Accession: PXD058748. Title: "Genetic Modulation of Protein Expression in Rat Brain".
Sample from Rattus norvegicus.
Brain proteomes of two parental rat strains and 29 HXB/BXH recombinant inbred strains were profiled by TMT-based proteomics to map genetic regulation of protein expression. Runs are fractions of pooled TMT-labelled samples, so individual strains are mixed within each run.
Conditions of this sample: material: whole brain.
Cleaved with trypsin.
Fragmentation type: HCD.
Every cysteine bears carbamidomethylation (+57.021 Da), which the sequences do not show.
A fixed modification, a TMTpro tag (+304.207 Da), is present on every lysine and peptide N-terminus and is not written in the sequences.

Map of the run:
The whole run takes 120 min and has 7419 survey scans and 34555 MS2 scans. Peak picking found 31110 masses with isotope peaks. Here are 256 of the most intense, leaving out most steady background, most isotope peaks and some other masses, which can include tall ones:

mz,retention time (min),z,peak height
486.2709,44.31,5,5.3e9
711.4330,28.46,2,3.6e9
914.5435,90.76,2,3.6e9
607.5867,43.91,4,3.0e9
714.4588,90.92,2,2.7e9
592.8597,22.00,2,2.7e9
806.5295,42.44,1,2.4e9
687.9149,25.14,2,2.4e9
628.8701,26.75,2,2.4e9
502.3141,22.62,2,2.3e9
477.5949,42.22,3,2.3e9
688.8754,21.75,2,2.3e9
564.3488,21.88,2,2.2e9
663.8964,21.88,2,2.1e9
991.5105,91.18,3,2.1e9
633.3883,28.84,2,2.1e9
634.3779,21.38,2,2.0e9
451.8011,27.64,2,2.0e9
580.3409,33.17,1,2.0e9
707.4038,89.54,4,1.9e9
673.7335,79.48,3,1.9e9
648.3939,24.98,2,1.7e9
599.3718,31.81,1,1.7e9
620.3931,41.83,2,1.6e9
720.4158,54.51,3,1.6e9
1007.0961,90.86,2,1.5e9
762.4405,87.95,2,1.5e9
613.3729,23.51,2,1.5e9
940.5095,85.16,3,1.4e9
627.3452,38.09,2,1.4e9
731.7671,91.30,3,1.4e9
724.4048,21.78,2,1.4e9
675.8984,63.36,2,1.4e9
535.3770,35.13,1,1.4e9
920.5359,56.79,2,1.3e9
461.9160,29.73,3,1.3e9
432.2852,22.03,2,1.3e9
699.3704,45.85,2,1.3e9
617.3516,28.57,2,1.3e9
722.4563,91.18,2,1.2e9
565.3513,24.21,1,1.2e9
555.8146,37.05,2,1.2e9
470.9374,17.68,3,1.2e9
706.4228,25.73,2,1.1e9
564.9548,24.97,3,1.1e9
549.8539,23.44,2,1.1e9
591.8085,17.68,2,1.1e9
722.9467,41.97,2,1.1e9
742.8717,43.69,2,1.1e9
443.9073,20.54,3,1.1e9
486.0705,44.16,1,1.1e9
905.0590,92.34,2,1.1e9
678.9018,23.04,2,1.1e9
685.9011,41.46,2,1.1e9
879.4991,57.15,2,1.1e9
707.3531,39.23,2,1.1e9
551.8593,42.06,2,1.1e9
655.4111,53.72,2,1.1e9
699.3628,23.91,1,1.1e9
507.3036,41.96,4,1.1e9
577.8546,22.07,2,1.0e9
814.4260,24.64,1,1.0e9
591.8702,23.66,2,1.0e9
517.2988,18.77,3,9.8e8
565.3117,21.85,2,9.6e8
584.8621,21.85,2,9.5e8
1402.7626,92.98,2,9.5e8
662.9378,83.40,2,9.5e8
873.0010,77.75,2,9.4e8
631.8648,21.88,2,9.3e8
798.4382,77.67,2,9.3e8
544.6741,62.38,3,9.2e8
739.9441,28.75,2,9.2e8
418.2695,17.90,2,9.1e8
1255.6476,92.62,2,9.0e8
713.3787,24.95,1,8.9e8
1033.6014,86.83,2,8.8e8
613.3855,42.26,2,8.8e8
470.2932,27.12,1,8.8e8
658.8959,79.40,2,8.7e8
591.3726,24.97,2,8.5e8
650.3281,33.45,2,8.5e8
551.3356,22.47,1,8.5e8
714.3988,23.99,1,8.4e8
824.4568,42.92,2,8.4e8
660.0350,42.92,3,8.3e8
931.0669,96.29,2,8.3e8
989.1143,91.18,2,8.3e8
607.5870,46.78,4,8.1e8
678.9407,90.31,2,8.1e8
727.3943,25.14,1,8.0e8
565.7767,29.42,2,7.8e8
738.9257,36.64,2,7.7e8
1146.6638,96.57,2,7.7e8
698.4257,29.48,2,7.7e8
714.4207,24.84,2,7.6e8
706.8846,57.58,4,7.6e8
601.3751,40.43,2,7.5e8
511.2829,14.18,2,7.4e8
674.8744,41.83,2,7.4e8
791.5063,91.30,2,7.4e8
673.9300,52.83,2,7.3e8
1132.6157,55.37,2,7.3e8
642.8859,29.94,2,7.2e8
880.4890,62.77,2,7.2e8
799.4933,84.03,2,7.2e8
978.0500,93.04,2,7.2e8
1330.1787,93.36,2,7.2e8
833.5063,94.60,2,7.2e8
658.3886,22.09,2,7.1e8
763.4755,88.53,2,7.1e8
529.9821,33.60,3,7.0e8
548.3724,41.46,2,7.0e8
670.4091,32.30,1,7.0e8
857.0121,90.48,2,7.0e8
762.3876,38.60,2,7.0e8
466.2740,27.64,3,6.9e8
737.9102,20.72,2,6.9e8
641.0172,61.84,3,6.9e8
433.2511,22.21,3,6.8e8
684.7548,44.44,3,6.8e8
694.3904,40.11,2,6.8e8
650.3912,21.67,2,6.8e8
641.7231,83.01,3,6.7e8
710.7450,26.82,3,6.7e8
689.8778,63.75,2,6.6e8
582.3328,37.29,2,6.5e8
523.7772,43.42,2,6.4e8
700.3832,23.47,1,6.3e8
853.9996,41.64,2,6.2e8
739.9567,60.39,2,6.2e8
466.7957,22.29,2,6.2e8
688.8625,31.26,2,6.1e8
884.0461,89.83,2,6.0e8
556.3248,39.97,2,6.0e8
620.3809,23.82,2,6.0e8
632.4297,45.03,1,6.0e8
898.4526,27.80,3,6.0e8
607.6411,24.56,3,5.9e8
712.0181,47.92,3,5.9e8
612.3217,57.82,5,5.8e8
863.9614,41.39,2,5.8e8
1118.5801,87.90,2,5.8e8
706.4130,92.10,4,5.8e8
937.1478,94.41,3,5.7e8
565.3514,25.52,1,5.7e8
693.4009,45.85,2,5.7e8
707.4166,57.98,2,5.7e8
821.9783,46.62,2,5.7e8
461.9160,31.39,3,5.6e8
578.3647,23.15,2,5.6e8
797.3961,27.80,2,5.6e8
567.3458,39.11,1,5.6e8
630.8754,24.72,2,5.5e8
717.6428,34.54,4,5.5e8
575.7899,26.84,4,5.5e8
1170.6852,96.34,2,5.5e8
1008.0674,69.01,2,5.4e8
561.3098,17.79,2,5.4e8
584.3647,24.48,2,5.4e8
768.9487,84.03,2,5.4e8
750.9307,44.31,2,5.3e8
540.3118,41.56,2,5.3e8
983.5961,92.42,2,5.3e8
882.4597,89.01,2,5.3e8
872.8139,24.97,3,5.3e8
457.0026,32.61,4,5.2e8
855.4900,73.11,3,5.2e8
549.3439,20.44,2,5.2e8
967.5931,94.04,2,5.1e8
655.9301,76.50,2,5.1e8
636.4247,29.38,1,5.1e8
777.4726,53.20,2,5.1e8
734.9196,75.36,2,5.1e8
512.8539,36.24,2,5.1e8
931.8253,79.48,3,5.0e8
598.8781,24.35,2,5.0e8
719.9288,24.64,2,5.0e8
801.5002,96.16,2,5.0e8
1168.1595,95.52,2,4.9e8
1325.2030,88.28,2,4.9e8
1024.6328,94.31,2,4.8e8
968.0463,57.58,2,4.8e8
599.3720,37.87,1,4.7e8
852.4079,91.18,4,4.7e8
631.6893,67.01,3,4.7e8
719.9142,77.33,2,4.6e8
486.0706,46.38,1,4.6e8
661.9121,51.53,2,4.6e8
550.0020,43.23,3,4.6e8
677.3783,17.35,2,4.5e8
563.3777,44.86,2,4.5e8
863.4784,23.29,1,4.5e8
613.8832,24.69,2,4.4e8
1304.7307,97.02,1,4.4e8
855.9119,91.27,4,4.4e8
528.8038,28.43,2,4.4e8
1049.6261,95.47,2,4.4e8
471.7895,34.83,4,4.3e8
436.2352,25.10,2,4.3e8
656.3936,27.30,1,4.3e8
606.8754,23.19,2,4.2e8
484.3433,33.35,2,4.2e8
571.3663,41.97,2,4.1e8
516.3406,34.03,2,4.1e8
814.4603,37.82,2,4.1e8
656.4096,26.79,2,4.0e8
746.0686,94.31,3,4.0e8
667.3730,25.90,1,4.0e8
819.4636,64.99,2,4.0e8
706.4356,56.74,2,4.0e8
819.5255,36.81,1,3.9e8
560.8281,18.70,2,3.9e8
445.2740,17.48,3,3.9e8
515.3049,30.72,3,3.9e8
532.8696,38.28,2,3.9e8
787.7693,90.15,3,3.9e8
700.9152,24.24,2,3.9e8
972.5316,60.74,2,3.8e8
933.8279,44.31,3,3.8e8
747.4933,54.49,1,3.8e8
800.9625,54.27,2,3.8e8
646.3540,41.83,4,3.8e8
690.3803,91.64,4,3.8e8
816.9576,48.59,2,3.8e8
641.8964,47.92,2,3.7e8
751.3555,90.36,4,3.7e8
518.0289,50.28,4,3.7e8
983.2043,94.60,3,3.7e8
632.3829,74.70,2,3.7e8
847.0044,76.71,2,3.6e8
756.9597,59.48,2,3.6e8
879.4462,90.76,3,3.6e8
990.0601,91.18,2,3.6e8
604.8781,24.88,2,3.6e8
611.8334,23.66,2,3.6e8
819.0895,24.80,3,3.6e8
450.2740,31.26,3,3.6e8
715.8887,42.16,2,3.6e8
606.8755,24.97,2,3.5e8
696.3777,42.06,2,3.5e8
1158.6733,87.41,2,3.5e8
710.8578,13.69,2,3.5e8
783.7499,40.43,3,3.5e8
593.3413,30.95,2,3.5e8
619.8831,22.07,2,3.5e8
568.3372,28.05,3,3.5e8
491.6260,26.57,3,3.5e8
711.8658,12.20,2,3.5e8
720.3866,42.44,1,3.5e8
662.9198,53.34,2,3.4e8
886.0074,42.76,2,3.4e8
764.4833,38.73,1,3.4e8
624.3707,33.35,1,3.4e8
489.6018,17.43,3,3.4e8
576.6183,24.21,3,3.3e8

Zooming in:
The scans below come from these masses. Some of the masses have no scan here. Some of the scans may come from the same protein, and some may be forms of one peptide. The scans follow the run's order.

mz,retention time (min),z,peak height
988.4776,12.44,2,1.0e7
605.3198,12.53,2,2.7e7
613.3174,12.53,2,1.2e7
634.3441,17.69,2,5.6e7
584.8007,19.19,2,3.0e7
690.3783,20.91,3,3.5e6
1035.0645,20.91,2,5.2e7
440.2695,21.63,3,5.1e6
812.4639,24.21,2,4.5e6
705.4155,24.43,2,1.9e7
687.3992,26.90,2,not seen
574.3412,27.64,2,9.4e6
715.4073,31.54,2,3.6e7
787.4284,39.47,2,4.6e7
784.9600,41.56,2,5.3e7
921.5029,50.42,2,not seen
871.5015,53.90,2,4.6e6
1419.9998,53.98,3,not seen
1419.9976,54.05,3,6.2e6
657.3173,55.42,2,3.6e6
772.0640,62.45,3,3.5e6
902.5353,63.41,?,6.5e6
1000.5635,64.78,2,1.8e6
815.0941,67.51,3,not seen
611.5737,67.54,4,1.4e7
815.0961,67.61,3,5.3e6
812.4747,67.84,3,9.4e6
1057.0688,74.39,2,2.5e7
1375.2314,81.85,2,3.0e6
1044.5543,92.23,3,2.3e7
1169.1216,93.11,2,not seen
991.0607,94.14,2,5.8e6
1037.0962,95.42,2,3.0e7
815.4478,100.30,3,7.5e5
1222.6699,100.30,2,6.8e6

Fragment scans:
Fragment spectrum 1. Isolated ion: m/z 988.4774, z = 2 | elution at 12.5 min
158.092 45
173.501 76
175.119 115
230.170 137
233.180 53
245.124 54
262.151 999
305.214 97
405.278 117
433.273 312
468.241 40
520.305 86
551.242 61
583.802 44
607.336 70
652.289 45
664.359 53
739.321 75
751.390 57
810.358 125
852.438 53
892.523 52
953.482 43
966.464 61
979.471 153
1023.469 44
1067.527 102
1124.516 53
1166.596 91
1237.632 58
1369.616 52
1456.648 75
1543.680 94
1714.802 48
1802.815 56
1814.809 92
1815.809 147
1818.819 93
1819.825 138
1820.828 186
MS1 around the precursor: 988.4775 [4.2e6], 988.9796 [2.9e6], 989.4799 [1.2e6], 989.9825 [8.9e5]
Marked peaks: 175.119 = y1 | 262.151 = y2 | 551.242 = y5 | 652.289 = y6 | 739.321 = y7 | 810.358 = y8 | 1023.469 = y10 | 1124.516 = y11 | 1369.616 = y14 | 1456.648 = y15 | 1543.680 = y16 | 433.273 = b1 | 520.305 = b2 | 607.336 = b3 | 664.359 = b4 | 751.390 = b5 | 852.438 = b6 | 953.482 = b7 | 1067.527 = b8 | 1166.596 = b9 | 1237.632 = b10 | 1714.802 = b15 | 158.092 = y1-NH3 | 245.124 = y2-NH3 | 405.278 = a1 | 979.471 = parent-H2O 2+ | 305.214 = cleaved tag
Best candidate: QSSGSTTNVASTSSDSR - very high, 99%
Source protein: Cytoplasmic linker associated protein 1 (Clasp1, F1LNQ9)

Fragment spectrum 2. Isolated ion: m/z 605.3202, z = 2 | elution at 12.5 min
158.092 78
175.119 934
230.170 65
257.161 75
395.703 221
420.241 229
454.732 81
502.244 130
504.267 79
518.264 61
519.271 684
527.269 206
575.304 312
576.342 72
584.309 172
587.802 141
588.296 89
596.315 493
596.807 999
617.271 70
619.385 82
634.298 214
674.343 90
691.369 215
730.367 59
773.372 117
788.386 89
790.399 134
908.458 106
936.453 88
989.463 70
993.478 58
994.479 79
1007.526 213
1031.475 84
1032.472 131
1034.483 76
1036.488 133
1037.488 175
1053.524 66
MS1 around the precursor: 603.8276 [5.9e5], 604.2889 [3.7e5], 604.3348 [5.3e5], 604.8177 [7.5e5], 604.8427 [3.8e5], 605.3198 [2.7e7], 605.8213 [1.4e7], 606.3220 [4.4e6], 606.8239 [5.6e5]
Marked peaks: 175.119 = y1 | 519.271 = y4 | 634.298 = y5 | 790.399 = y6 | 395.703 = y6 2+ | 420.241 = b1 | 576.342 = b2 | 691.369 = b3 | 936.453 = b5 | 518.264 = b6 2+ | 158.092 = y1-NH3 | 257.161 = y2-NH3 | 502.244 = y4-NH3 | 617.271 = y5-NH3 | 773.372 = y6-NH3 | 674.343 = b3-NH3 | 788.386 = b4-NH3 | 908.458 = a5 | 596.315 = parent-H2O 2+ | 596.807 = parent-NH3 2+
Best candidate: DRDNMVR - very high, 99%
Source protein: Plasma membrane calcium-transporting ATPase 4 (Atp2b4, Q64542)

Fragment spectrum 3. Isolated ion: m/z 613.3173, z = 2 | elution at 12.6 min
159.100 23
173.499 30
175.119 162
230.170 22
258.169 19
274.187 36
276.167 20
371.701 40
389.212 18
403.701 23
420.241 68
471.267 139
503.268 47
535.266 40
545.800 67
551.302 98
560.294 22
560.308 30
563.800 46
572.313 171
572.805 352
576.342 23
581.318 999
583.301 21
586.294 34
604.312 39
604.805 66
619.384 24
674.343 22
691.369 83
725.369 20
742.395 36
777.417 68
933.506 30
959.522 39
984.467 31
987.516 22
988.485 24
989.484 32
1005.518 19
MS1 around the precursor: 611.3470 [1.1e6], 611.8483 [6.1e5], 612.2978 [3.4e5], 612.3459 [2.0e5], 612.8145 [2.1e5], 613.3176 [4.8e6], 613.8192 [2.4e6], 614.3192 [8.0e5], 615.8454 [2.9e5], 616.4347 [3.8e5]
Against scan 2, this peptide measures about 15.99 Da heavier. Shared peaks include scan 2's b1, b2, b3 and y1. Shifted by that mass, divided by the ion's charge: scan 2's y4 to 535.266, y6 2+ to 403.701.
Marked peaks: 175.119 = y1 | 274.187 = y2 | 535.266 = y4 | 403.701 = y6 2+ | 420.241 = b1 | 576.342 = b2 | 691.369 = b3 | 471.267 = y4-CH4SO | 586.294 = y5-CH4SO | 742.395 = y6-CH4SO | 371.701 = y6-CH4SO 2+ | 674.343 = b3-NH3 | 987.516 = b6-CH4SO | 581.318 = parent-CH4SO 2+ | 604.312 = parent-H2O 2+ | 604.805 = parent-NH3 2+
Best candidate: DRDNM[+15.9949]VR - very high, 98%
Source protein: Plasma membrane calcium-transporting ATPase 4 (Atp2b4, Q64542)

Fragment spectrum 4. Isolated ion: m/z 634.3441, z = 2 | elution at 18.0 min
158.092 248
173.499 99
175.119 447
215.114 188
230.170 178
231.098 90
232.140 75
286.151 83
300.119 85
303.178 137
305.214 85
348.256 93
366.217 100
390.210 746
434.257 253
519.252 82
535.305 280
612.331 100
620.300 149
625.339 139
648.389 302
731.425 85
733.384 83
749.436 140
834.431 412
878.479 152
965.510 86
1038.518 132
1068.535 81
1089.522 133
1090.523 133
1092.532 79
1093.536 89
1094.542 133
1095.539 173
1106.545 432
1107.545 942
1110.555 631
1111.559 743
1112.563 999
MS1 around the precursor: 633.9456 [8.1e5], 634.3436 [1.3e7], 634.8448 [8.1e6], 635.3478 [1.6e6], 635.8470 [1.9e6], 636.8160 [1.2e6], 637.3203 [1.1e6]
Marked peaks: 175.119 = y1 | 232.140 = y2 | 303.178 = y3 | 390.210 = y4 | 519.252 = y5 | 620.300 = y6 | 733.384 = y7 | 834.431 = y8 | 434.257 = b1 | 535.305 = b2 | 648.389 = b3 | 749.436 = b4 | 878.479 = b5 | 965.510 = b6 | 158.092 = y1-NH3 | 215.114 = y2-NH3 | 286.151 = y3-NH3 | 731.425 = b4-H2O | 625.339 = parent-H2O 2+ | 231.098 = TE internal | 305.214 = cleaved tag
Best candidate: ETITESAGR - very high, 99%
Source protein: Calcium load-activated calcium channel (Tmco1, Q5I0H4)

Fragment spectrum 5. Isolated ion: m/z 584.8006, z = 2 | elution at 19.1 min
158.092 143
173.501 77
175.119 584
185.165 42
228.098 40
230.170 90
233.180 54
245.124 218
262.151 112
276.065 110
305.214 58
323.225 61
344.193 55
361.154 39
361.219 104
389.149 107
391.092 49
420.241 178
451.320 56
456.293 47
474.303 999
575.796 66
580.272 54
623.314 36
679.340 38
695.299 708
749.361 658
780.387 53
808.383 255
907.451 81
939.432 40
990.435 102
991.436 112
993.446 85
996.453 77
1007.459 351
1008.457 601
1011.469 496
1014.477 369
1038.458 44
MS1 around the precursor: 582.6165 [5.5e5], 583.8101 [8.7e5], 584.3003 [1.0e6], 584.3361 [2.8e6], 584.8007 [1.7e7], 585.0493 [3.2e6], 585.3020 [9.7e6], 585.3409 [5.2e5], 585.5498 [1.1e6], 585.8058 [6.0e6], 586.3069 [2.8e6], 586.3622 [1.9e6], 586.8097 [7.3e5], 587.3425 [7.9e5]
Marked peaks: 175.119 = y1 | 262.151 = y2 | 361.219 = y3 | 474.303 = y4 | 749.361 = y6 | 420.241 = b1 | 580.272 = b2 | 695.299 = b3 | 808.383 = b4 | 907.451 = b5 | 158.092 = y1-NH3 | 245.124 = y2-NH3 | 344.193 = y3-NH3 | 456.293 = y4-H2O | 780.387 = a4 | 575.796 = parent-H2O 2+ | 276.065 = CD internal | 389.149 = CDI internal | 305.214 = cleaved tag
Best candidate: DCDIVSR - very high, 99%
Source protein: Cytoplasmic linker associated protein 1 (Clasp1, F1LNQ9)

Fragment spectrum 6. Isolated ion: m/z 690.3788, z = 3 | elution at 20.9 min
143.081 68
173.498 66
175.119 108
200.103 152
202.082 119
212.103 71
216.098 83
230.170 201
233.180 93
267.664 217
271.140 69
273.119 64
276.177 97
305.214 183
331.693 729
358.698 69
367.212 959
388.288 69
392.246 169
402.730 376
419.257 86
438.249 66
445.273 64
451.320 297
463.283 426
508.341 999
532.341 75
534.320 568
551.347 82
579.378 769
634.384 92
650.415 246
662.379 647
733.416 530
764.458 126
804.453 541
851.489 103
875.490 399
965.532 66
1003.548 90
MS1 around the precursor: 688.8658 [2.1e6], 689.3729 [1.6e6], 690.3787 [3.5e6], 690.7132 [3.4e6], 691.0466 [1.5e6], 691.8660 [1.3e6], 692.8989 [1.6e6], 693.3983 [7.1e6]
Marked peaks: 451.320 = y1 | 508.341 = y2 | 579.378 = y3 | 650.415 = y4 | 764.458 = y5 | 851.489 = y6 | 965.532 = y7 | 392.246 = b1 | 463.283 = b2 | 534.320 = b3 | 662.379 = b4 | 733.416 = b5 | 804.453 = b6 | 875.490 = b7 | 1003.548 = b8 | 445.273 = b2-H2O | 634.384 = a4 | 143.081 = AA internal | 200.103 = AQ internal | 202.082 = NS internal | 216.098 = TN internal | 271.140 = AAQ internal | 273.119 = SNA internal | 305.214 = cleaved tag
Best candidate: SAAQAAAQTNSNAAGK - very high, 99%
Source protein: SERPINE1 mRNA-binding protein 1 (Serbp1, Q6AXS5)

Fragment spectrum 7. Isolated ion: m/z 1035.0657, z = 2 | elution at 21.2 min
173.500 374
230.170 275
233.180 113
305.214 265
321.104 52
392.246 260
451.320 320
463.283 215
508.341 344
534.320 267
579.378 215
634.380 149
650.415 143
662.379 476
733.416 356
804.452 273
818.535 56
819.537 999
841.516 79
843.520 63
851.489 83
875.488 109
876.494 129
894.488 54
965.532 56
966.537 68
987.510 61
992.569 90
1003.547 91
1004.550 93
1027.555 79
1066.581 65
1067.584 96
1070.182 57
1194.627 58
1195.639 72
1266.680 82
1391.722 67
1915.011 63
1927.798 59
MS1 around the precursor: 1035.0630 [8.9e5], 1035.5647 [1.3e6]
The same neutral mass as scan 6, at another charge and at about the same time. The peaks in common include scan 6's b7, b8, y1, y2, y3, y4, y6 and y7.
Marked peaks: 451.320 = y1 | 508.341 = y2 | 579.378 = y3 | 650.415 = y4 | 851.489 = y6 | 965.532 = y7 | 1066.581 = y8 | 392.246 = b1 | 463.283 = b2 | 534.320 = b3 | 662.379 = b4 | 733.416 = b5 | 804.452 = b6 | 875.488 = b7 | 1003.547 = b8 | 634.380 = a4 | 305.214 = cleaved tag | 966.537 = y7 iso1 | 1004.550 = b8 iso1
Best candidate: SAAQAAAQTNSNAAGK - very high, 99%
Source protein: SERPINE1 mRNA-binding protein 1 (Serbp1, Q6AXS5)

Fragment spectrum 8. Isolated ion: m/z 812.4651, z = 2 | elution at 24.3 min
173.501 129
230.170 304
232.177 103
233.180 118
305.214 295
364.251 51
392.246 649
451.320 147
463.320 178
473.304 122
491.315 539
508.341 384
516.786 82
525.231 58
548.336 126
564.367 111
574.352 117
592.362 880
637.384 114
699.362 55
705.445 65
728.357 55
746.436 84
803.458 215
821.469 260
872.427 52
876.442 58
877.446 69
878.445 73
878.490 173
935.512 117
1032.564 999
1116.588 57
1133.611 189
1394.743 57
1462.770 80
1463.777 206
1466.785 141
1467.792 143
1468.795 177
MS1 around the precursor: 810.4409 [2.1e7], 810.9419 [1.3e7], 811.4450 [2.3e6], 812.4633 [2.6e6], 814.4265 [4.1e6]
Marked peaks: 451.320 = y1 | 508.341 = y2 | 637.384 = y3 | 821.469 = y5 | 878.490 = y6 | 935.512 = y7 | 1032.564 = y8 | 516.786 = y8 2+ | 1133.611 = y9 | 392.246 = b1 | 491.315 = b2 | 592.362 = b3 | 746.436 = b5 | 803.458 = b6 | 1116.588 = b9 | 473.304 = b2-H2O | 574.352 = b3-H2O | 364.251 = a1 | 463.320 = a2 | 564.367 = a3 | 525.231 = PGGPSE internal | 305.214 = cleaved tag
Best candidate: SVTPGGPSEGK - very high, 99%
Source protein: FERM and PDZ domain-containing protein 4 (Frmpd4, A0A8I6ALA6)

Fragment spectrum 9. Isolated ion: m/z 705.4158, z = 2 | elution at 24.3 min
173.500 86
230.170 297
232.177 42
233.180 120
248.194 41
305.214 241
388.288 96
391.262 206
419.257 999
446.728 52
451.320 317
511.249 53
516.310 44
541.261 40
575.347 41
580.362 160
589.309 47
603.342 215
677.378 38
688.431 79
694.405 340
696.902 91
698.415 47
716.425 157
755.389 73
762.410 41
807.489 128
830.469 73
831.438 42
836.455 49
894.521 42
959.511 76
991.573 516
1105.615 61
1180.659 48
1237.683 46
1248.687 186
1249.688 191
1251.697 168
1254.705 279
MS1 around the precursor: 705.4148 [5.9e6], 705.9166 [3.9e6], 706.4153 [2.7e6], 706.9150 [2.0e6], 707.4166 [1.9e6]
Marked peaks: 451.320 = y1 | 580.362 = y2 | 694.405 = y3 | 807.489 = y4 | 894.521 = y5 | 991.573 = y6 | 419.257 = b1 | 516.310 = b2 | 603.342 = b3 | 716.425 = b4 | 830.469 = b5 | 959.511 = b6 | 677.378 = y3-NH3 | 698.415 = b4-H2O | 391.262 = a1 | 575.347 = a3 | 688.431 = a4 | 696.902 = parent-NH3 2+ | 541.261 = PSINE internal | 305.214 = cleaved tag
Best candidate: NPSINEK - high, 90%
Source protein: Interactor protein for cytohesin exchange factors 1 (Ipcef1, Q80VL0)

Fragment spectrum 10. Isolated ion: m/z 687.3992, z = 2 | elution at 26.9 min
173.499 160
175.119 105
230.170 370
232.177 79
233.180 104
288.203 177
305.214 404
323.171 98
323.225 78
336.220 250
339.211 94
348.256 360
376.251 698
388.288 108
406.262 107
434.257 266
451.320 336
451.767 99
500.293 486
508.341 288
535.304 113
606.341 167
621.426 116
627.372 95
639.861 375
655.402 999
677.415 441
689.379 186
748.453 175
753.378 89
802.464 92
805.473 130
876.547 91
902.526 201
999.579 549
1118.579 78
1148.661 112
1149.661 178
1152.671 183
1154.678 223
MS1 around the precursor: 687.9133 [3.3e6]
Marked peaks: 451.320 = y1 | 508.341 = y2 | 621.426 = y3 | 434.257 = b1 | 535.304 = b2 | 606.341 = b3 | 753.378 = b4 | 876.547 = y6-CH4SO | 689.379 = b4-CH4SO | 802.464 = b5-CH4SO | 406.262 = a1 | 655.402 = parent-CH4SO 2+ | 305.214 = cleaved tag
Best candidate: ETAM[+15.9949]IGK - very high, 99%
Source protein: Striatin (Strn, P70483)

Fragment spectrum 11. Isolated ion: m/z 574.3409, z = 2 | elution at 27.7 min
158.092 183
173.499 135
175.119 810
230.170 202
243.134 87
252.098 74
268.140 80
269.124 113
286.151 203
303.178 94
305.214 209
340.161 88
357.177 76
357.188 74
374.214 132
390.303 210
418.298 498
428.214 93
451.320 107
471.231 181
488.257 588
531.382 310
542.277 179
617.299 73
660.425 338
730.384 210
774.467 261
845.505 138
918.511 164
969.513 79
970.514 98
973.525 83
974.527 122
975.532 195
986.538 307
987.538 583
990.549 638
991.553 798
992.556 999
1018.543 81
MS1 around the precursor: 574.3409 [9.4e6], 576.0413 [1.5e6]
Marked peaks: 175.119 = y1 | 303.178 = y2 | 374.214 = y3 | 488.257 = y4 | 617.299 = y5 | 730.384 = y6 | 418.298 = b1 | 531.382 = b2 | 660.425 = b3 | 774.467 = b4 | 845.505 = b5 | 158.092 = y1-NH3 | 286.151 = y2-NH3 | 357.188 = y3-NH3 | 471.231 = y4-NH3 | 390.303 = a1 | 243.134 = LE internal | 357.177 = LEN internal | 428.214 = LENA internal | 305.214 = cleaved tag
Best candidate: ILENAQR - very high, 99%
Source protein: Signal transducer and activator of transcription 1 (Stat1, A0A0G2JX93)

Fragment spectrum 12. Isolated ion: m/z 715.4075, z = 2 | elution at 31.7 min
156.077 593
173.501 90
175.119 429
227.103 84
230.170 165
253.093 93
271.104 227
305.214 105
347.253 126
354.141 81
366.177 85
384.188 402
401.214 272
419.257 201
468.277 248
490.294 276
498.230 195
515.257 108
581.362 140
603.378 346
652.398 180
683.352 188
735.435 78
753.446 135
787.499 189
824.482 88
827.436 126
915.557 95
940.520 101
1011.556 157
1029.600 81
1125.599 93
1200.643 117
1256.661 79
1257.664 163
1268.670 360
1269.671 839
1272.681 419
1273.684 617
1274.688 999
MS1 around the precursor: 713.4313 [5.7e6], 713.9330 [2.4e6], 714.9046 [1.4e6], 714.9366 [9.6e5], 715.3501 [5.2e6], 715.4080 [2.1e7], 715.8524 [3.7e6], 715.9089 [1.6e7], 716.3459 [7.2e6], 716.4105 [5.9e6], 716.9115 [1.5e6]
Marked peaks: 175.119 = y1 | 401.214 = y3 | 515.257 = y4 | 827.436 = y7 | 940.520 = y8 | 1011.556 = y9 | 419.257 = b1 | 490.294 = b2 | 603.378 = b3 | 787.499 = b5 | 915.557 = b6 | 1029.600 = b7 | 384.188 = y3-NH3 | 498.230 = y4-NH3 | 305.214 = cleaved tag
Best candidate: NALLAQNPER - very high, 99%
Source protein: 55 kDa erythrocyte membrane protein (Mpp1, Q6F6B2)

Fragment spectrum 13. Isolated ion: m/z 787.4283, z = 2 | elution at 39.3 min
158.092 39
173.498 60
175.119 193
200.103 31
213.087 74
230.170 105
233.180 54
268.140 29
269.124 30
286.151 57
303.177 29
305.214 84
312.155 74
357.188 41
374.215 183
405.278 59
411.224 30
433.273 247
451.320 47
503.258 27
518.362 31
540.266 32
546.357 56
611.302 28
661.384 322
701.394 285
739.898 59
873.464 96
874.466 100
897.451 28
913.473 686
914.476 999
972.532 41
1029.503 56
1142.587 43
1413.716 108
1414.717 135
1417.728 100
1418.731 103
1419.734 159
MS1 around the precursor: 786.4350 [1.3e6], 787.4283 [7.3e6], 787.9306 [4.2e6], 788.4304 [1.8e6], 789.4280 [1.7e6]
Marked peaks: 175.119 = y1 | 303.177 = y2 | 374.215 = y3 | 503.258 = y4 | 701.394 = y6 | 913.473 = y8 | 433.273 = b1 | 546.357 = b2 | 661.384 = b3 | 873.464 = b5 | 972.532 = b6 | 158.092 = y1-NH3 | 286.151 = y2-NH3 | 357.188 = y3-NH3 | 405.278 = a1 | 518.362 = a2 | 200.103 = AQ internal | 213.087 = DP internal | 312.155 = PDV internal | 411.224 = PDVV internal | 540.266 = PDVVE internal | 611.302 = PDVVEA internal | 305.214 = cleaved tag | 874.466 = b5 iso1
Best candidate: QIDPDVVEAQR - very high, 99%
Source protein: Deubiquitinating protein VCPIP1 (Vcpip1, Q8CF97)

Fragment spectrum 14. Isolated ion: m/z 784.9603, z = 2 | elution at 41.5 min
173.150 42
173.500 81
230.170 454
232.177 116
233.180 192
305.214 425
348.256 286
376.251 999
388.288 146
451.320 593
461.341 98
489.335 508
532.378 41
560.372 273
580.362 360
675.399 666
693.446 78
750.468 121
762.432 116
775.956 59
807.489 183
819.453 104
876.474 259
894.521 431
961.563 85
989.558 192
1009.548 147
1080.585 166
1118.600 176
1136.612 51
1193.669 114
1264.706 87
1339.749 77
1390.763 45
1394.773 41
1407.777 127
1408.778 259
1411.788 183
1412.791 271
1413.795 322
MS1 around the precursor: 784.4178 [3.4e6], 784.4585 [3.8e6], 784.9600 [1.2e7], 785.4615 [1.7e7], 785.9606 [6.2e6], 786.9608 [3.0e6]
Marked peaks: 451.320 = y1 | 580.362 = y2 | 693.446 = y3 | 750.468 = y4 | 807.489 = y5 | 894.521 = y6 | 1009.548 = y7 | 1080.585 = y8 | 1193.669 = y9 | 376.251 = b1 | 489.335 = b2 | 560.372 = b3 | 675.399 = b4 | 762.432 = b5 | 819.453 = b6 | 876.474 = b7 | 989.558 = b8 | 1118.600 = b9 | 348.256 = a1 | 461.341 = a2 | 532.378 = a3 | 961.563 = a8 | 775.956 = parent-H2O 2+ | 305.214 = cleaved tag
Best candidate: ALADSGGIEK - very high, 99%
Source protein: Plakophilin 4 (Pkp4, F1M2K6)

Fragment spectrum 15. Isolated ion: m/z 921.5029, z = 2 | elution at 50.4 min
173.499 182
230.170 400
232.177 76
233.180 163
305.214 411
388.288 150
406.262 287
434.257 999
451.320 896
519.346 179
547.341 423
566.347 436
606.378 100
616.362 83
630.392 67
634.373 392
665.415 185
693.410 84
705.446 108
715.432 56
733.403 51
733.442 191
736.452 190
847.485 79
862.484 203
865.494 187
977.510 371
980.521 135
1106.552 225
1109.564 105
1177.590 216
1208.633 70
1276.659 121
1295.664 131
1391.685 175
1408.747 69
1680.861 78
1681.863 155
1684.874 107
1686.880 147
Marked peaks: 451.320 = y1 | 566.347 = y2 | 665.415 = y3 | 736.452 = y4 | 865.494 = y5 | 980.521 = y6 | 1109.564 = y7 | 1208.633 = y8 | 1295.664 = y9 | 1408.747 = y10 | 434.257 = b1 | 547.341 = b2 | 634.373 = b3 | 733.442 = b4 | 862.484 = b5 | 977.510 = b6 | 1106.552 = b7 | 1177.590 = b8 | 1276.659 = b9 | 1391.685 = b10 | 847.485 = y5-H2O | 616.362 = b3-H2O | 715.432 = b4-H2O | 406.262 = a1 | 519.346 = a2 | 606.378 = a3 | 705.446 = a4 | 305.214 = cleaved tag
Best candidate: EISVEDEAVDK - very high, 99%
Source protein: Glucosidase, alpha; neutral C (Ganc, D4A7G5)

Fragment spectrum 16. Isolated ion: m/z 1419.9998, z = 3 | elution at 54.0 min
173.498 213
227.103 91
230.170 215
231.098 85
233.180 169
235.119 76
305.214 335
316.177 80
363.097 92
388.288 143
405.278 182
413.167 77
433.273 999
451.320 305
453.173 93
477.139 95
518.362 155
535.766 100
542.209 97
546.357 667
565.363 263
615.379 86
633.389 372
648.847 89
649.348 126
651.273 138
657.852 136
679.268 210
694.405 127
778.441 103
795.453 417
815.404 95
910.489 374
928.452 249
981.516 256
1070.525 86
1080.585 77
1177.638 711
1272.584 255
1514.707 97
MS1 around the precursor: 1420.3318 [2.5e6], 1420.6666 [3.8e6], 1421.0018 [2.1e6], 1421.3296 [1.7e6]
Marked peaks: 451.320 = y1 | 565.363 = y2 | 694.405 = y3 | 795.453 = y4 | 981.516 = y6 | 1080.585 = y7 | 1177.638 = y8 | 657.852 = y9 2+ | 815.404 = y12 2+ | 928.452 = y14 2+ | 433.273 = b1 | 546.357 = b2 | 633.389 = b3 | 910.489 = b5 | 1070.525 = b6 | 1272.584 = b8 | 1514.707 = b10 | 648.847 = y9-H2O 2+ | 615.379 = b3-H2O | 778.441 = b4-H2O | 405.278 = a1 | 518.362 = a2 | 227.103 = PE internal | 231.098 = TE internal | 235.119 = HP internal | 363.097 = CSD internal | 413.167 = PEGE internal | 453.173 = GEEH internal | 477.139 = NCSD internal | 542.209 = PEGEE internal | 679.268 = PEGEEH internal | 305.214 = cleaved tag | 649.348 = y9-H2O 2+ iso1
Best candidate: QISYNCSDLEQSNVTEETPEGEEHPVADTENK - very high, 99%
Source protein: SERPINE1 mRNA-binding protein 1 (Serbp1, Q6AXS5)

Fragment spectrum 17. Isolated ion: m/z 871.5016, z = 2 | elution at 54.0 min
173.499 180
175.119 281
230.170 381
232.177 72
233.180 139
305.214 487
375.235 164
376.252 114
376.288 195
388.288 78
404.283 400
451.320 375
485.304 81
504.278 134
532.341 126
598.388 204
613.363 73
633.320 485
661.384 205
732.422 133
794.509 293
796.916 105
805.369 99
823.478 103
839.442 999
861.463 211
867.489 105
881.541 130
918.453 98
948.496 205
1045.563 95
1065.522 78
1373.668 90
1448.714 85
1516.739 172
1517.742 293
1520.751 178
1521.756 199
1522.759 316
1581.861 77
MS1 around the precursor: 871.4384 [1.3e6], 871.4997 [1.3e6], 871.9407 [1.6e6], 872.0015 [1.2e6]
Marked peaks: 451.320 = y1 | 598.388 = y2 | 794.509 = y4 | 881.541 = y5 | 404.283 = b1 | 532.341 = b2 | 661.384 = b3 | 732.422 = b4 | 861.463 = b5 | 948.496 = b6 | 376.288 = a1 | 305.214 = cleaved tag
Best candidate: VQEAESPVFK - very high, 99%
Source protein: Sodium-dependent phosphate transporter 2 (Slc20a2, Q63488)

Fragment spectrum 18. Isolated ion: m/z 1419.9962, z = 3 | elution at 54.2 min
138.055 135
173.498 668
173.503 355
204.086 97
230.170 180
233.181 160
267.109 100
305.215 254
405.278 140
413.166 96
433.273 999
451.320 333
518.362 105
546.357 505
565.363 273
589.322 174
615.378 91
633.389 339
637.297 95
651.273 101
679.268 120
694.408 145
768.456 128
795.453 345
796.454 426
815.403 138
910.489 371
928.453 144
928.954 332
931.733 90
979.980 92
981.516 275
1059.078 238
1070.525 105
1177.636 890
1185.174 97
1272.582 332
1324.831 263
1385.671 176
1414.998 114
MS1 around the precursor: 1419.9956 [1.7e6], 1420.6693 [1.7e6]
Same precursor as scan 16 and at about the same time. Recurring here: that scan's y1, y2, y3, y4, y6, y8, y12 2+ and y14 2+.
Marked peaks: 451.320 = y1 | 565.363 = y2 | 694.408 = y3 | 795.453 = y4 | 981.516 = y6 | 1177.636 = y8 | 589.322 = y8 2+ | 815.403 = y12 2+ | 928.453 = y14 2+ | 433.273 = b1 | 546.357 = b2 | 633.389 = b3 | 796.454 = b4 | 910.489 = b5 | 1070.525 = b6 | 1272.582 = b8 | 1385.671 = b9 | 615.378 = b3-H2O | 405.278 = a1 | 518.362 = a2 | 768.456 = a4 | 267.109 = EH internal | 413.166 = PEGE internal | 679.268 = PEGEEH internal | 305.215 = cleaved tag
Best candidate: QISYNCSDLEQSNVTEETPEGEEHPVADTENK - very high, 99%
Source protein: SERPINE1 mRNA-binding protein 1 (Serbp1, Q6AXS5)

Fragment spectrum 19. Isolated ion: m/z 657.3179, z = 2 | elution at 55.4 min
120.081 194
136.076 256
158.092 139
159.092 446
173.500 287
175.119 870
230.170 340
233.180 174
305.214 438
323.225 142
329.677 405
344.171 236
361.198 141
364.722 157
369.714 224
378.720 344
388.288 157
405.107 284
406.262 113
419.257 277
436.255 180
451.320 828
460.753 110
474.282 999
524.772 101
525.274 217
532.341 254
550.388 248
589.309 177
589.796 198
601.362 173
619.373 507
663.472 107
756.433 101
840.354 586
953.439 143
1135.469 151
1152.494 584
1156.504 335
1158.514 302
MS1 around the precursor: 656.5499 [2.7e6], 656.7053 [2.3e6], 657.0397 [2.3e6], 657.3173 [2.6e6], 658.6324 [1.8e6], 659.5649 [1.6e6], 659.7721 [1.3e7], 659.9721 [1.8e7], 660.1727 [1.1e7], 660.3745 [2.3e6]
Marked peaks: 175.119 = y1 | 361.198 = y2 | 474.282 = y3 | 589.309 = y4 | 436.255 = b1 | 840.354 = b4 | 953.439 = b5 | 158.092 = y1-NH3 | 344.171 = y2-NH3 | 405.107 = CED internal | 159.092 = imm W | 305.214 = cleaved tag
Best candidate: MCEDLWR - very high, 99%
Source protein: UDP-glucose 4-epimerase (Gale, P18645)

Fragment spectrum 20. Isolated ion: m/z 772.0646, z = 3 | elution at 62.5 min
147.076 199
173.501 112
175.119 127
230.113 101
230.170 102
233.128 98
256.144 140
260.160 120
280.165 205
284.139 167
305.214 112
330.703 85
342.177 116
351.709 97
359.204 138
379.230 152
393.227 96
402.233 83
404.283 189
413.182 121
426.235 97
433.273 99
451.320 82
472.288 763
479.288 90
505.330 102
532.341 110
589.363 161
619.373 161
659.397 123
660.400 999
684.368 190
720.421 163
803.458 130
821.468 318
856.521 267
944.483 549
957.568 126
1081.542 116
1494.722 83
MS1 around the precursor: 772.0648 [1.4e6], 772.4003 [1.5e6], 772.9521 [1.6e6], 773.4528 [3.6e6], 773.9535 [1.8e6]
Marked peaks: 175.119 = y1 | 359.204 = y3 | 472.288 = y4 | 684.368 = y6 | 944.483 = y8 | 1081.542 = y9 | 404.283 = b1 | 505.330 = b2 | 619.373 = b3 | 720.421 = b4 | 821.468 = b5 | 342.177 = y3-NH3 | 803.458 = b5-H2O | 256.144 = PW-CO internal | 284.139 = PW internal | 413.182 = PWE internal | 305.214 = cleaved tag
Best candidate: VTNTTPWEHPYPDLPSR - very high, 99%
Source protein: Tripartite motif-containing 16 (Fbxw10, A0ABK0KW71)

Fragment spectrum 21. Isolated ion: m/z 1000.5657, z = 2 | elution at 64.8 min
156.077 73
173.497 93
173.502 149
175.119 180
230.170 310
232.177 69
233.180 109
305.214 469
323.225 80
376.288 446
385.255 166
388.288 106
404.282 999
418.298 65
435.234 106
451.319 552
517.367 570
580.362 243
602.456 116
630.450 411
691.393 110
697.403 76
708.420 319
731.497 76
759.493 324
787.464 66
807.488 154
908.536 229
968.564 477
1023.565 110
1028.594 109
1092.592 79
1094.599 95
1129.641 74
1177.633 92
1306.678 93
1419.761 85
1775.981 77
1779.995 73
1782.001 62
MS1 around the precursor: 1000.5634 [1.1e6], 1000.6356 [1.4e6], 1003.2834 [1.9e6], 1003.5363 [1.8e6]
Marked peaks: 451.319 = y1 | 580.362 = y2 | 708.420 = y3 | 807.488 = y4 | 908.536 = y5 | 1023.565 = y6 | 1094.599 = y7 | 404.282 = b1 | 517.367 = b2 | 630.450 = b3 | 759.493 = b4 | 1092.592 = b7 | 691.393 = y3-NH3 | 1177.633 = y8-CH4SO | 1306.678 = y9-CH4SO | 1419.761 = y10-CH4SO | 1028.594 = b7-CH4SO | 1129.641 = b8-CH4SO | 376.288 = a1 | 602.456 = a3 | 731.497 = a4 | 968.564 = parent-CH4SO 2+ | 305.214 = cleaved tag
Best candidate: VLIEM[+15.9949]ADTVQEK - very high, 99%
Source protein: Inactive phospholipase C-like protein 1 (Plcl1, Q62688)

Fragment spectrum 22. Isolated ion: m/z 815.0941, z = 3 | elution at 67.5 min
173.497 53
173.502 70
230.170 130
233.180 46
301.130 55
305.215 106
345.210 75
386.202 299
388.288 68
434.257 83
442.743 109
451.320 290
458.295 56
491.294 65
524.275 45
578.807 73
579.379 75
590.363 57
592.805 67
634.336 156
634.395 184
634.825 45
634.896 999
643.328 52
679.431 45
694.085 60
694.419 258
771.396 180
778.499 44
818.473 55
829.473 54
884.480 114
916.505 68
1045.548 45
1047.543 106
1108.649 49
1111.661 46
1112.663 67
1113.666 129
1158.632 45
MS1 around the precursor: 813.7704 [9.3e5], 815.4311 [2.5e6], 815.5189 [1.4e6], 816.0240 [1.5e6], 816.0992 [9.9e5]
Marked peaks: 451.320 = y1 | 579.379 = y2 | 829.473 = y4 | 916.505 = y5 | 1045.548 = y6 | 1158.632 = y7 | 434.257 = b1 | 634.336 = b3 | 771.396 = b4 | 386.202 = b4 2+ | 884.480 = b5 | 442.743 = b5 2+ | 1047.543 = b6 | 524.275 = b6 2+ | 592.805 = b7 2+ | 643.328 = b8 2+ | 305.215 = cleaved tag
Best candidate: EAEHLYHTLESSYQK - very high, 99%
Source protein: Cytoplasmic linker associated protein 1 (Clasp1, F1LNQ9)

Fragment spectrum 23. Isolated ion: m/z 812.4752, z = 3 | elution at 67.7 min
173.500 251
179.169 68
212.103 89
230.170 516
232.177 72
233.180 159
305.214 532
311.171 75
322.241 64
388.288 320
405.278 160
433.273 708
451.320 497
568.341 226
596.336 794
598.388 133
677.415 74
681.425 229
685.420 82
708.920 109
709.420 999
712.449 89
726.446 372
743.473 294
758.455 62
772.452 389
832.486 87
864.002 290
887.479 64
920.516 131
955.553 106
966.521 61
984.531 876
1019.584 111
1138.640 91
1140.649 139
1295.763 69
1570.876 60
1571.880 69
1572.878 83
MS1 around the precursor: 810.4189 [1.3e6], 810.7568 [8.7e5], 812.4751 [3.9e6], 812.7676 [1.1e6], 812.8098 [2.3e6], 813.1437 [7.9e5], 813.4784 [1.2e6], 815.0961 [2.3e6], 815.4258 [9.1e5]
Marked peaks: 451.320 = y1 | 598.388 = y2 | 685.420 = y3 | 772.452 = y4 | 887.479 = y5 | 984.531 = y6 | 708.920 = y7 2+ | 758.455 = y8 2+ | 864.002 = y10 2+ | 433.273 = b1 | 596.336 = b2 | 709.420 = b3 | 920.516 = b5 | 1019.584 = b6 | 726.446 = b7 2+ | 832.486 = b9 2+ | 966.521 = y6-H2O | 405.278 = a1 | 568.341 = a2 | 681.425 = a3 | 212.103 = PN internal | 311.171 = PNV internal | 743.473 = PNVK internal | 955.553 = PNVKPD internal | 305.214 = cleaved tag
Best candidate: QYLPNVKPDSSFK - very high, 99%
Source protein: ER membrane protein complex subunit 1 (Emc1, A0A8I5ZYA8)

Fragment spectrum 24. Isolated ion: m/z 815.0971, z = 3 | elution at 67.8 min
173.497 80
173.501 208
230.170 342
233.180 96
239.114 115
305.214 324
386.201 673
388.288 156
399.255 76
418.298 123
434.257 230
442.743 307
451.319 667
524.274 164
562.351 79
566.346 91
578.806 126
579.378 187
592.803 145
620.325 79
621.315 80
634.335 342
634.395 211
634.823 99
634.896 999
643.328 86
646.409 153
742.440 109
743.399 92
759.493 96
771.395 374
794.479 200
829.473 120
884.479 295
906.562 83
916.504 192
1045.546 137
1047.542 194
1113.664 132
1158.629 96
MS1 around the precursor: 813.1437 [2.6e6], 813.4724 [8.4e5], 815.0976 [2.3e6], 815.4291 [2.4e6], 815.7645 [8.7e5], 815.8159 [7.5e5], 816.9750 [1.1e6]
Same precursor as scan 22 and at about the same time. Recurring here: that scan's b7 2+, b8 2+, y1, y2, y4, y5, y6 and y7.
Marked peaks: 451.319 = y1 | 579.378 = y2 | 742.440 = y3 | 829.473 = y4 | 916.504 = y5 | 1045.546 = y6 | 1158.629 = y7 | 434.257 = b1 | 634.335 = b3 | 771.395 = b4 | 386.201 = b4 2+ | 884.479 = b5 | 442.743 = b5 2+ | 1047.542 = b6 | 524.274 = b6 2+ | 592.803 = b7 2+ | 643.328 = b8 2+ | 562.351 = y2-NH3 | 743.399 = a4 | 239.114 = HT internal | 305.214 = cleaved tag
Best candidate: EAEHLYHTLESSYQK - very high, 99%
Source protein: Cytoplasmic linker associated protein 1 (Clasp1, F1LNQ9)

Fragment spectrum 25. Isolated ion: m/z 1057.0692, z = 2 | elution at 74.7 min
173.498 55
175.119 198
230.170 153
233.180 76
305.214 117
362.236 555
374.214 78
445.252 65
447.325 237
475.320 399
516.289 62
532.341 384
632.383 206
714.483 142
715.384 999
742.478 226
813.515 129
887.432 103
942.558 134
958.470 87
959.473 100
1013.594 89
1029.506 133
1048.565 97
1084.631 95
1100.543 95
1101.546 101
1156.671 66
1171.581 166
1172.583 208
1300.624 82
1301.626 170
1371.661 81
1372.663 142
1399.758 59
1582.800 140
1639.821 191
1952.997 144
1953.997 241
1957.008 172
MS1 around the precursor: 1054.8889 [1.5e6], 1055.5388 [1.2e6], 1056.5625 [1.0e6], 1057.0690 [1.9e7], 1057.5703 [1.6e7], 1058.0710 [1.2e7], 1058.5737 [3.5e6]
Marked peaks: 175.119 = y1 | 374.214 = y4 | 445.252 = y5 | 516.289 = y6 | 715.384 = y9 | 887.432 = y11 | 958.470 = y12 | 1029.506 = y13 | 1100.543 = y14 | 1171.581 = y15 | 1300.624 = y16 | 1371.661 = y17 | 362.236 = b1 | 475.320 = b2 | 532.341 = b3 | 742.478 = b5 | 813.515 = b6 | 942.558 = b7 | 1013.594 = b8 | 1084.631 = b9 | 447.325 = a2 | 714.483 = a5 | 1048.565 = parent-NH3 2+ | 305.214 = cleaved tag | 959.473 = y12 iso1 | 1101.546 = y14 iso1 | 1172.583 = y15 iso1
Best candidate: GLGPLAEAAAAGDGAAAAGAAR - very high, 99%
Source protein: Striatin (Strn, P70483)

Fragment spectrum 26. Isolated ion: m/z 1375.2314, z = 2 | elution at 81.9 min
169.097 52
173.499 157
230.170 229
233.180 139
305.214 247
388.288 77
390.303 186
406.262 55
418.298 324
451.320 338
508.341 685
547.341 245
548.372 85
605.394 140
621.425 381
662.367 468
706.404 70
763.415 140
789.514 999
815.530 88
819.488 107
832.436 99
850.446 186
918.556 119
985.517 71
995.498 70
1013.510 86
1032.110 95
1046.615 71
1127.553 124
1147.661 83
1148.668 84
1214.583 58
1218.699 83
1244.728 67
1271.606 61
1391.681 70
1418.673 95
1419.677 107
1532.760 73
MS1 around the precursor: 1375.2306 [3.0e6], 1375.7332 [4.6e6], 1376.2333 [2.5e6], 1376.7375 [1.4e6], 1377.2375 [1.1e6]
Marked peaks: 451.320 = y1 | 508.341 = y2 | 621.425 = y3 | 789.514 = y5 | 918.556 = y6 | 1046.615 = y7 | 1147.661 = y8 | 1218.699 = y9 | 418.298 = b1 | 547.341 = b2 | 662.367 = b3 | 763.415 = b4 | 850.446 = b5 | 1013.510 = b6 | 1127.553 = b7 | 1214.583 = b8 | 1271.606 = b9 | 1418.673 = b10 | 985.517 = y16-NH3 2+ | 832.436 = b5-H2O | 995.498 = b6-H2O | 390.303 = a1 | 169.097 = PA internal | 305.214 = cleaved tag | 1148.668 = y8 iso1 | 1419.677 = b10 iso1
Best candidate: LEDTSYNSGFIATQEPALGK - very high, 99%
Source protein: RCG45278, isoform CRA_a (Jcad, A6K9F8)

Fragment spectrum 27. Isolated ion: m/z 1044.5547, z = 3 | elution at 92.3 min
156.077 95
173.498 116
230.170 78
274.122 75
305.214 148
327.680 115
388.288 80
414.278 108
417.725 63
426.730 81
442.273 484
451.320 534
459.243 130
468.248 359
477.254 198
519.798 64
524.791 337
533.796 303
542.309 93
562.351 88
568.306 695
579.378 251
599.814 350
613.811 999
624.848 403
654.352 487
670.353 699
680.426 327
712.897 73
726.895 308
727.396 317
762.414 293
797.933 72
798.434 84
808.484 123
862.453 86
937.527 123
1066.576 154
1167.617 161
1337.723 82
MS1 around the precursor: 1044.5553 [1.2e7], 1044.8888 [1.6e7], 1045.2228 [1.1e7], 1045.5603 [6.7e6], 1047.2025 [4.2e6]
Marked peaks: 451.320 = y1 | 579.378 = y2 | 680.426 = y3 | 808.484 = y4 | 937.527 = y5 | 1167.617 = y7 | 1337.723 = y9 | 442.273 = b1 | 654.352 = b3 | 327.680 = b3 2+ | 426.730 = b5 2+ | 477.254 = b6 2+ | 1066.576 = b7 | 533.796 = b7 2+ | 613.811 = b8 2+ | 670.353 = b9 2+ | 726.895 = b10 2+ | 762.414 = b11 2+ | 797.933 = b12 2+ | 862.453 = b13 2+ | 562.351 = y2-NH3 | 417.725 = b5-H2O 2+ | 468.248 = b6-H2O 2+ | 524.791 = b7-H2O 2+ | 414.278 = a1 | 274.122 = LC internal | 305.214 = cleaved tag | 727.396 = b10 2+ iso1 | 798.434 = b12 2+ iso1
Best candidate: HPDPTTLCLIAAEAGLTEEQTQK - very high, 99%
Source protein: Homeodomain-only protein (Hopx, Q78ZR5)

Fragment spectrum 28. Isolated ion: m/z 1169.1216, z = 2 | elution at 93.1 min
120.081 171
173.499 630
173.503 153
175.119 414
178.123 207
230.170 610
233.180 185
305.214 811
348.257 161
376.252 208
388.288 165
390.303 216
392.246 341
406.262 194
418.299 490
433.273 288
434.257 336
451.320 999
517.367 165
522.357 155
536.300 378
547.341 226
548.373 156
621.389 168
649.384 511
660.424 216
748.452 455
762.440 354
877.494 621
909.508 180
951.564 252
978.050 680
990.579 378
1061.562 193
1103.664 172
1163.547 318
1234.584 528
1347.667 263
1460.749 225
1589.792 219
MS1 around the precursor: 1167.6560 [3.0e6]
Marked peaks: 175.119 = y1 | 1163.547 = y12 | 1234.584 = y13 | 1347.667 = y14 | 1460.749 = y15 | 1589.792 = y16 | 392.246 = b1 | 536.300 = b3 | 649.384 = b4 | 748.452 = b5 | 877.494 = b6 | 990.579 = b7 | 1103.664 = b8 | 621.389 = a4 | 305.214 = cleaved tag
Best candidate: SGSIVELLAGGGSSCSPVLSR - high, 90%
Source protein: Huntingtin (Htt, P51111)

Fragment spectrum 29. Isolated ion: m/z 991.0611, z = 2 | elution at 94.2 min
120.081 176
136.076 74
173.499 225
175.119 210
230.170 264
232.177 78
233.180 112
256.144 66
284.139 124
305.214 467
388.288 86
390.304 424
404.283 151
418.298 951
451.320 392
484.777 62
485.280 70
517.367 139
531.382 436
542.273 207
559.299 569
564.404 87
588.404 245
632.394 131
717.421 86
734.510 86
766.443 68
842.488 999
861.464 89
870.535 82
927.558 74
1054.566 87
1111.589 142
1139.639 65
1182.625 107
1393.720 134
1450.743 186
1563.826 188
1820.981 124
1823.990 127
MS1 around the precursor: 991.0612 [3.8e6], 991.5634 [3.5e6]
Marked peaks: 175.119 = y1 | 559.299 = y4 | 842.488 = y7 | 1054.566 = y9 | 1111.589 = y10 | 1182.625 = y11 | 1393.720 = y13 | 1450.743 = y14 | 1563.826 = y15 | 418.298 = b1 | 531.382 = b2 | 588.404 = b3 | 870.535 = b6 | 927.558 = b7 | 1139.639 = b9 | 542.273 = y4-NH3 | 390.304 = a1 | 256.144 = PW-CO internal | 284.139 = PW internal | 305.214 = cleaved tag
Best candidate: LLGPNAGPDGLIPWTR - very high, 99%
Source protein: Signal transducer and activator of transcription 1 (Stat1, A0A0G2JX93)

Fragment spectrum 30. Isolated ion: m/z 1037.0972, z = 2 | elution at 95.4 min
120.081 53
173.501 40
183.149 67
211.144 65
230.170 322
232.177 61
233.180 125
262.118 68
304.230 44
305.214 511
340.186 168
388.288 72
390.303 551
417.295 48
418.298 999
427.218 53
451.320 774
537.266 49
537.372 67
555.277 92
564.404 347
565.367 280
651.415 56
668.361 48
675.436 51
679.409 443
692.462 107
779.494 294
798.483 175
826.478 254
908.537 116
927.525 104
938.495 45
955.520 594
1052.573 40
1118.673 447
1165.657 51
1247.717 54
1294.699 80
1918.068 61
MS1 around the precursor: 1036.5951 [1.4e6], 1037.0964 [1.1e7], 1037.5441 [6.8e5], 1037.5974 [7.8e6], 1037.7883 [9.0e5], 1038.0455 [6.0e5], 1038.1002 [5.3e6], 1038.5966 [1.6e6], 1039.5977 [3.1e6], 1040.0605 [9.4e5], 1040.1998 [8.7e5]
Marked peaks: 451.320 = y1 | 564.404 = y2 | 692.462 = y3 | 779.494 = y4 | 908.537 = y5 | 1118.673 = y7 | 1247.717 = y8 | 418.298 = b1 | 565.367 = b2 | 679.409 = b3 | 826.478 = b4 | 955.520 = b5 | 1052.573 = b6 | 1165.657 = b7 | 1294.699 = b8 | 675.436 = y3-NH3 | 938.495 = b5-NH3 | 390.303 = a1 | 537.372 = a2 | 651.415 = a3 | 798.483 = a4 | 927.525 = a5 | 183.149 = PL-CO internal | 211.144 = PL internal | 262.118 = FN internal | 340.186 = EPL internal | 427.218 = PLES internal | 555.277 = PLESQ internal | 668.361 = PLESQI internal | 120.081 = imm F | 305.214 = cleaved tag
Best candidate: IFNFEPLESQIK - very high, 99%
Source protein: Ubiquitin-like modifier activating enzyme 6 (Uba6, A0ABK0LTY5)

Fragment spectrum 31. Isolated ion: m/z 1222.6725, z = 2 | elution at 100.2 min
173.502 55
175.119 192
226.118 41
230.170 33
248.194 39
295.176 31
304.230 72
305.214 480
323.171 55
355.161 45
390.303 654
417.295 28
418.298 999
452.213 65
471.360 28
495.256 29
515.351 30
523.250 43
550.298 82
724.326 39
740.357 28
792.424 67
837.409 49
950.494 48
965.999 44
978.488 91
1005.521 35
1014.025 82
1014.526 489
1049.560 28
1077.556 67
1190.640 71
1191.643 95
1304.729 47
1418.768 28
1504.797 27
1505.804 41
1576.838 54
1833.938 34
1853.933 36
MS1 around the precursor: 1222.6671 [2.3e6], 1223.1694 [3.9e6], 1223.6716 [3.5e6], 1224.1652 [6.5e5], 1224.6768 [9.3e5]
Marked peaks: 175.119 = y1 | 550.298 = y4 | 792.424 = y6 | 978.488 = y8 | 1077.556 = y9 | 1190.640 = y10 | 1504.797 = y13 | 1014.025 = y19 2+ | 418.298 = b1 | 515.351 = b2 | 1005.521 = y19-NH3 2+ | 390.303 = a1 | 226.118 = PGA internal | 323.171 = PPGA internal | 355.161 = PGAE internal | 452.213 = PPGAE internal | 523.250 = PPGAEA internal | 305.214 = cleaved tag | 1191.643 = y10 iso1 | 1505.804 = y13 iso1
Best candidate: IPPGAEASNILVGELEFLDR - high, 90%
Source protein: Sodium-driven chloride bicarbonate exchanger (Slc4a10, Q80ZA5)

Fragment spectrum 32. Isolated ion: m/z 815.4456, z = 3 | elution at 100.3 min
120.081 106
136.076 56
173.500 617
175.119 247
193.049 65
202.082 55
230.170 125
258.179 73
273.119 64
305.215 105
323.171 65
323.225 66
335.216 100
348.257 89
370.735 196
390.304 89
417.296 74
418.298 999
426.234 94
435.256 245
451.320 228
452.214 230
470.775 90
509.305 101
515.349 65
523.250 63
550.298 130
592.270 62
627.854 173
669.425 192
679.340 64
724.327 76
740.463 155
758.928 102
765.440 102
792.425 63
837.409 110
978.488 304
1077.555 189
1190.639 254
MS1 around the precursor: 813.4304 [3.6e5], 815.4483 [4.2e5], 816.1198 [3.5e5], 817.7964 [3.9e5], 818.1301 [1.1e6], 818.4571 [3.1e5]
Same neutral mass as scan 31, in a different charge state and at about the same time. The peaks in common include scan 31's b1, b2, y1, y4, y6, y8, y9 and y10.
Marked peaks: 175.119 = y1 | 550.298 = y4 | 679.340 = y5 | 792.425 = y6 | 978.488 = y8 | 1077.555 = y9 | 1190.639 = y10 | 418.298 = b1 | 515.349 = b2 | 669.425 = b4 | 740.463 = b5 | 273.119 = y2-NH3 | 390.304 = a1 | 202.082 = SN internal | 323.171 = PPGA internal | 452.214 = PPGAE internal | 523.250 = PPGAEA internal | 120.081 = imm F | 305.215 = cleaved tag
Best candidate: IPPGAEASNILVGELEFLDR - very high, 99%
Source protein: Sodium-driven chloride bicarbonate exchanger (Slc4a10, Q80ZA5)

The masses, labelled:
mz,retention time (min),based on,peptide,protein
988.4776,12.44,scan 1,QSSGSTTNVASTSSDSR,Clasp1
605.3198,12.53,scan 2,DRDNMVR,Atp2b4
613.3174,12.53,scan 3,DRDNM[+15.9949]VR,Atp2b4
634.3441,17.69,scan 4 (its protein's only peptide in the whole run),ETITESAGR,Tmco1 (rests on one peptide)
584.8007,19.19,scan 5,DCDIVSR,Clasp1
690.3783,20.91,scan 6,SAAQAAAQTNSNAAGK,Serbp1
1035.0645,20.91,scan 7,SAAQAAAQTNSNAAGK,Serbp1
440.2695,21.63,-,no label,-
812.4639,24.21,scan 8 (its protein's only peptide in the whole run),SVTPGGPSEGK,Frmpd4 (rests on one peptide)
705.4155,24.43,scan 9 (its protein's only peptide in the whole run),NPSINEK,Ipcef1 (rests on one peptide)
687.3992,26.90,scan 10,ETAM[+15.9949]IGK,Strn
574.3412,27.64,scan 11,ILENAQR,Stat1
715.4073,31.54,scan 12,NALLAQNPER,Mpp1
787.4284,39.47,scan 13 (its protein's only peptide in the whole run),QIDPDVVEAQR,Vcpip1 (rests on one peptide)
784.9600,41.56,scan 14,ALADSGGIEK,Pkp4
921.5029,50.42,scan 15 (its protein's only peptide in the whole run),EISVEDEAVDK,Ganc (rests on one peptide)
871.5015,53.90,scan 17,VQEAESPVFK,Slc20a2
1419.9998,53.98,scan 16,QISYNCSDLEQSNVTEETPEGEEHPVADTENK,Serbp1
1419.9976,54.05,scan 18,QISYNCSDLEQSNVTEETPEGEEHPVADTENK,Serbp1
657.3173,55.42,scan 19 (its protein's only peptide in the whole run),MCEDLWR,Gale (rests on one peptide)
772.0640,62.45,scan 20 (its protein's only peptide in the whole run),VTNTTPWEHPYPDLPSR,Fbxw10 (rests on one peptide)
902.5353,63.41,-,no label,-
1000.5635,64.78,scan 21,VLIEM[+15.9949]ADTVQEK,Plcl1
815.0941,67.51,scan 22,EAEHLYHTLESSYQK,Clasp1
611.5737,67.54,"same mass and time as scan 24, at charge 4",EAEHLYHTLESSYQK,Clasp1
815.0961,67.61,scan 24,EAEHLYHTLESSYQK,Clasp1
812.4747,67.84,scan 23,QYLPNVKPDSSFK,Emc1
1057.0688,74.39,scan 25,GLGPLAEAAAAGDGAAAAGAAR,Strn
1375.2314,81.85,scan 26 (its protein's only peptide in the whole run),LEDTSYNSGFIATQEPALGK,Jcad (rests on one peptide)
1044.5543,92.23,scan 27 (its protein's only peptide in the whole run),HPDPTTLCLIAAEAGLTEEQTQK,Hopx (rests on one peptide)
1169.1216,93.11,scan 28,SGSIVELLAGGGSSCSPVLSR,Htt
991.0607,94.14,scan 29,LLGPNAGPDGLIPWTR,Stat1
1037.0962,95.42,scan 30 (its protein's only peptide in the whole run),IFNFEPLESQIK,Uba6 (rests on one peptide)
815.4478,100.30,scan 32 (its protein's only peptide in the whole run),IPPGAEASNILVGELEFLDR,Slc4a10 (rests on one peptide)
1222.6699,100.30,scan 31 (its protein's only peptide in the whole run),IPPGAEASNILVGELEFLDR,Slc4a10 (rests on one peptide)

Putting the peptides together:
- Scans 1, 5, 22 and 24: 3 peptides of Cytoplasmic linker associated protein 1 (Clasp1, F1LNQ9). These scans cover residues 520-534, 653-669 and 1251-1257 of its 1578 residues.
- Scans 6, 7, 16 and 18: 2 peptides of SERPINE1 mRNA-binding protein 1 (Serbp1, Q6AXS5). These scans cover residues 53-68 and 241-272 of its 407 residues.
- Scans 10 and 25: 2 peptides of Striatin (Strn, P70483). These scans cover residues 23-44 and 215-221 of its 780 residues.
- Scans 11 and 29: 2 peptides of Signal transducer and activator of transcription 1 (Stat1, A0A0G2JX93). These scans cover residues 559-565 and 924-939 of its 1205 residues.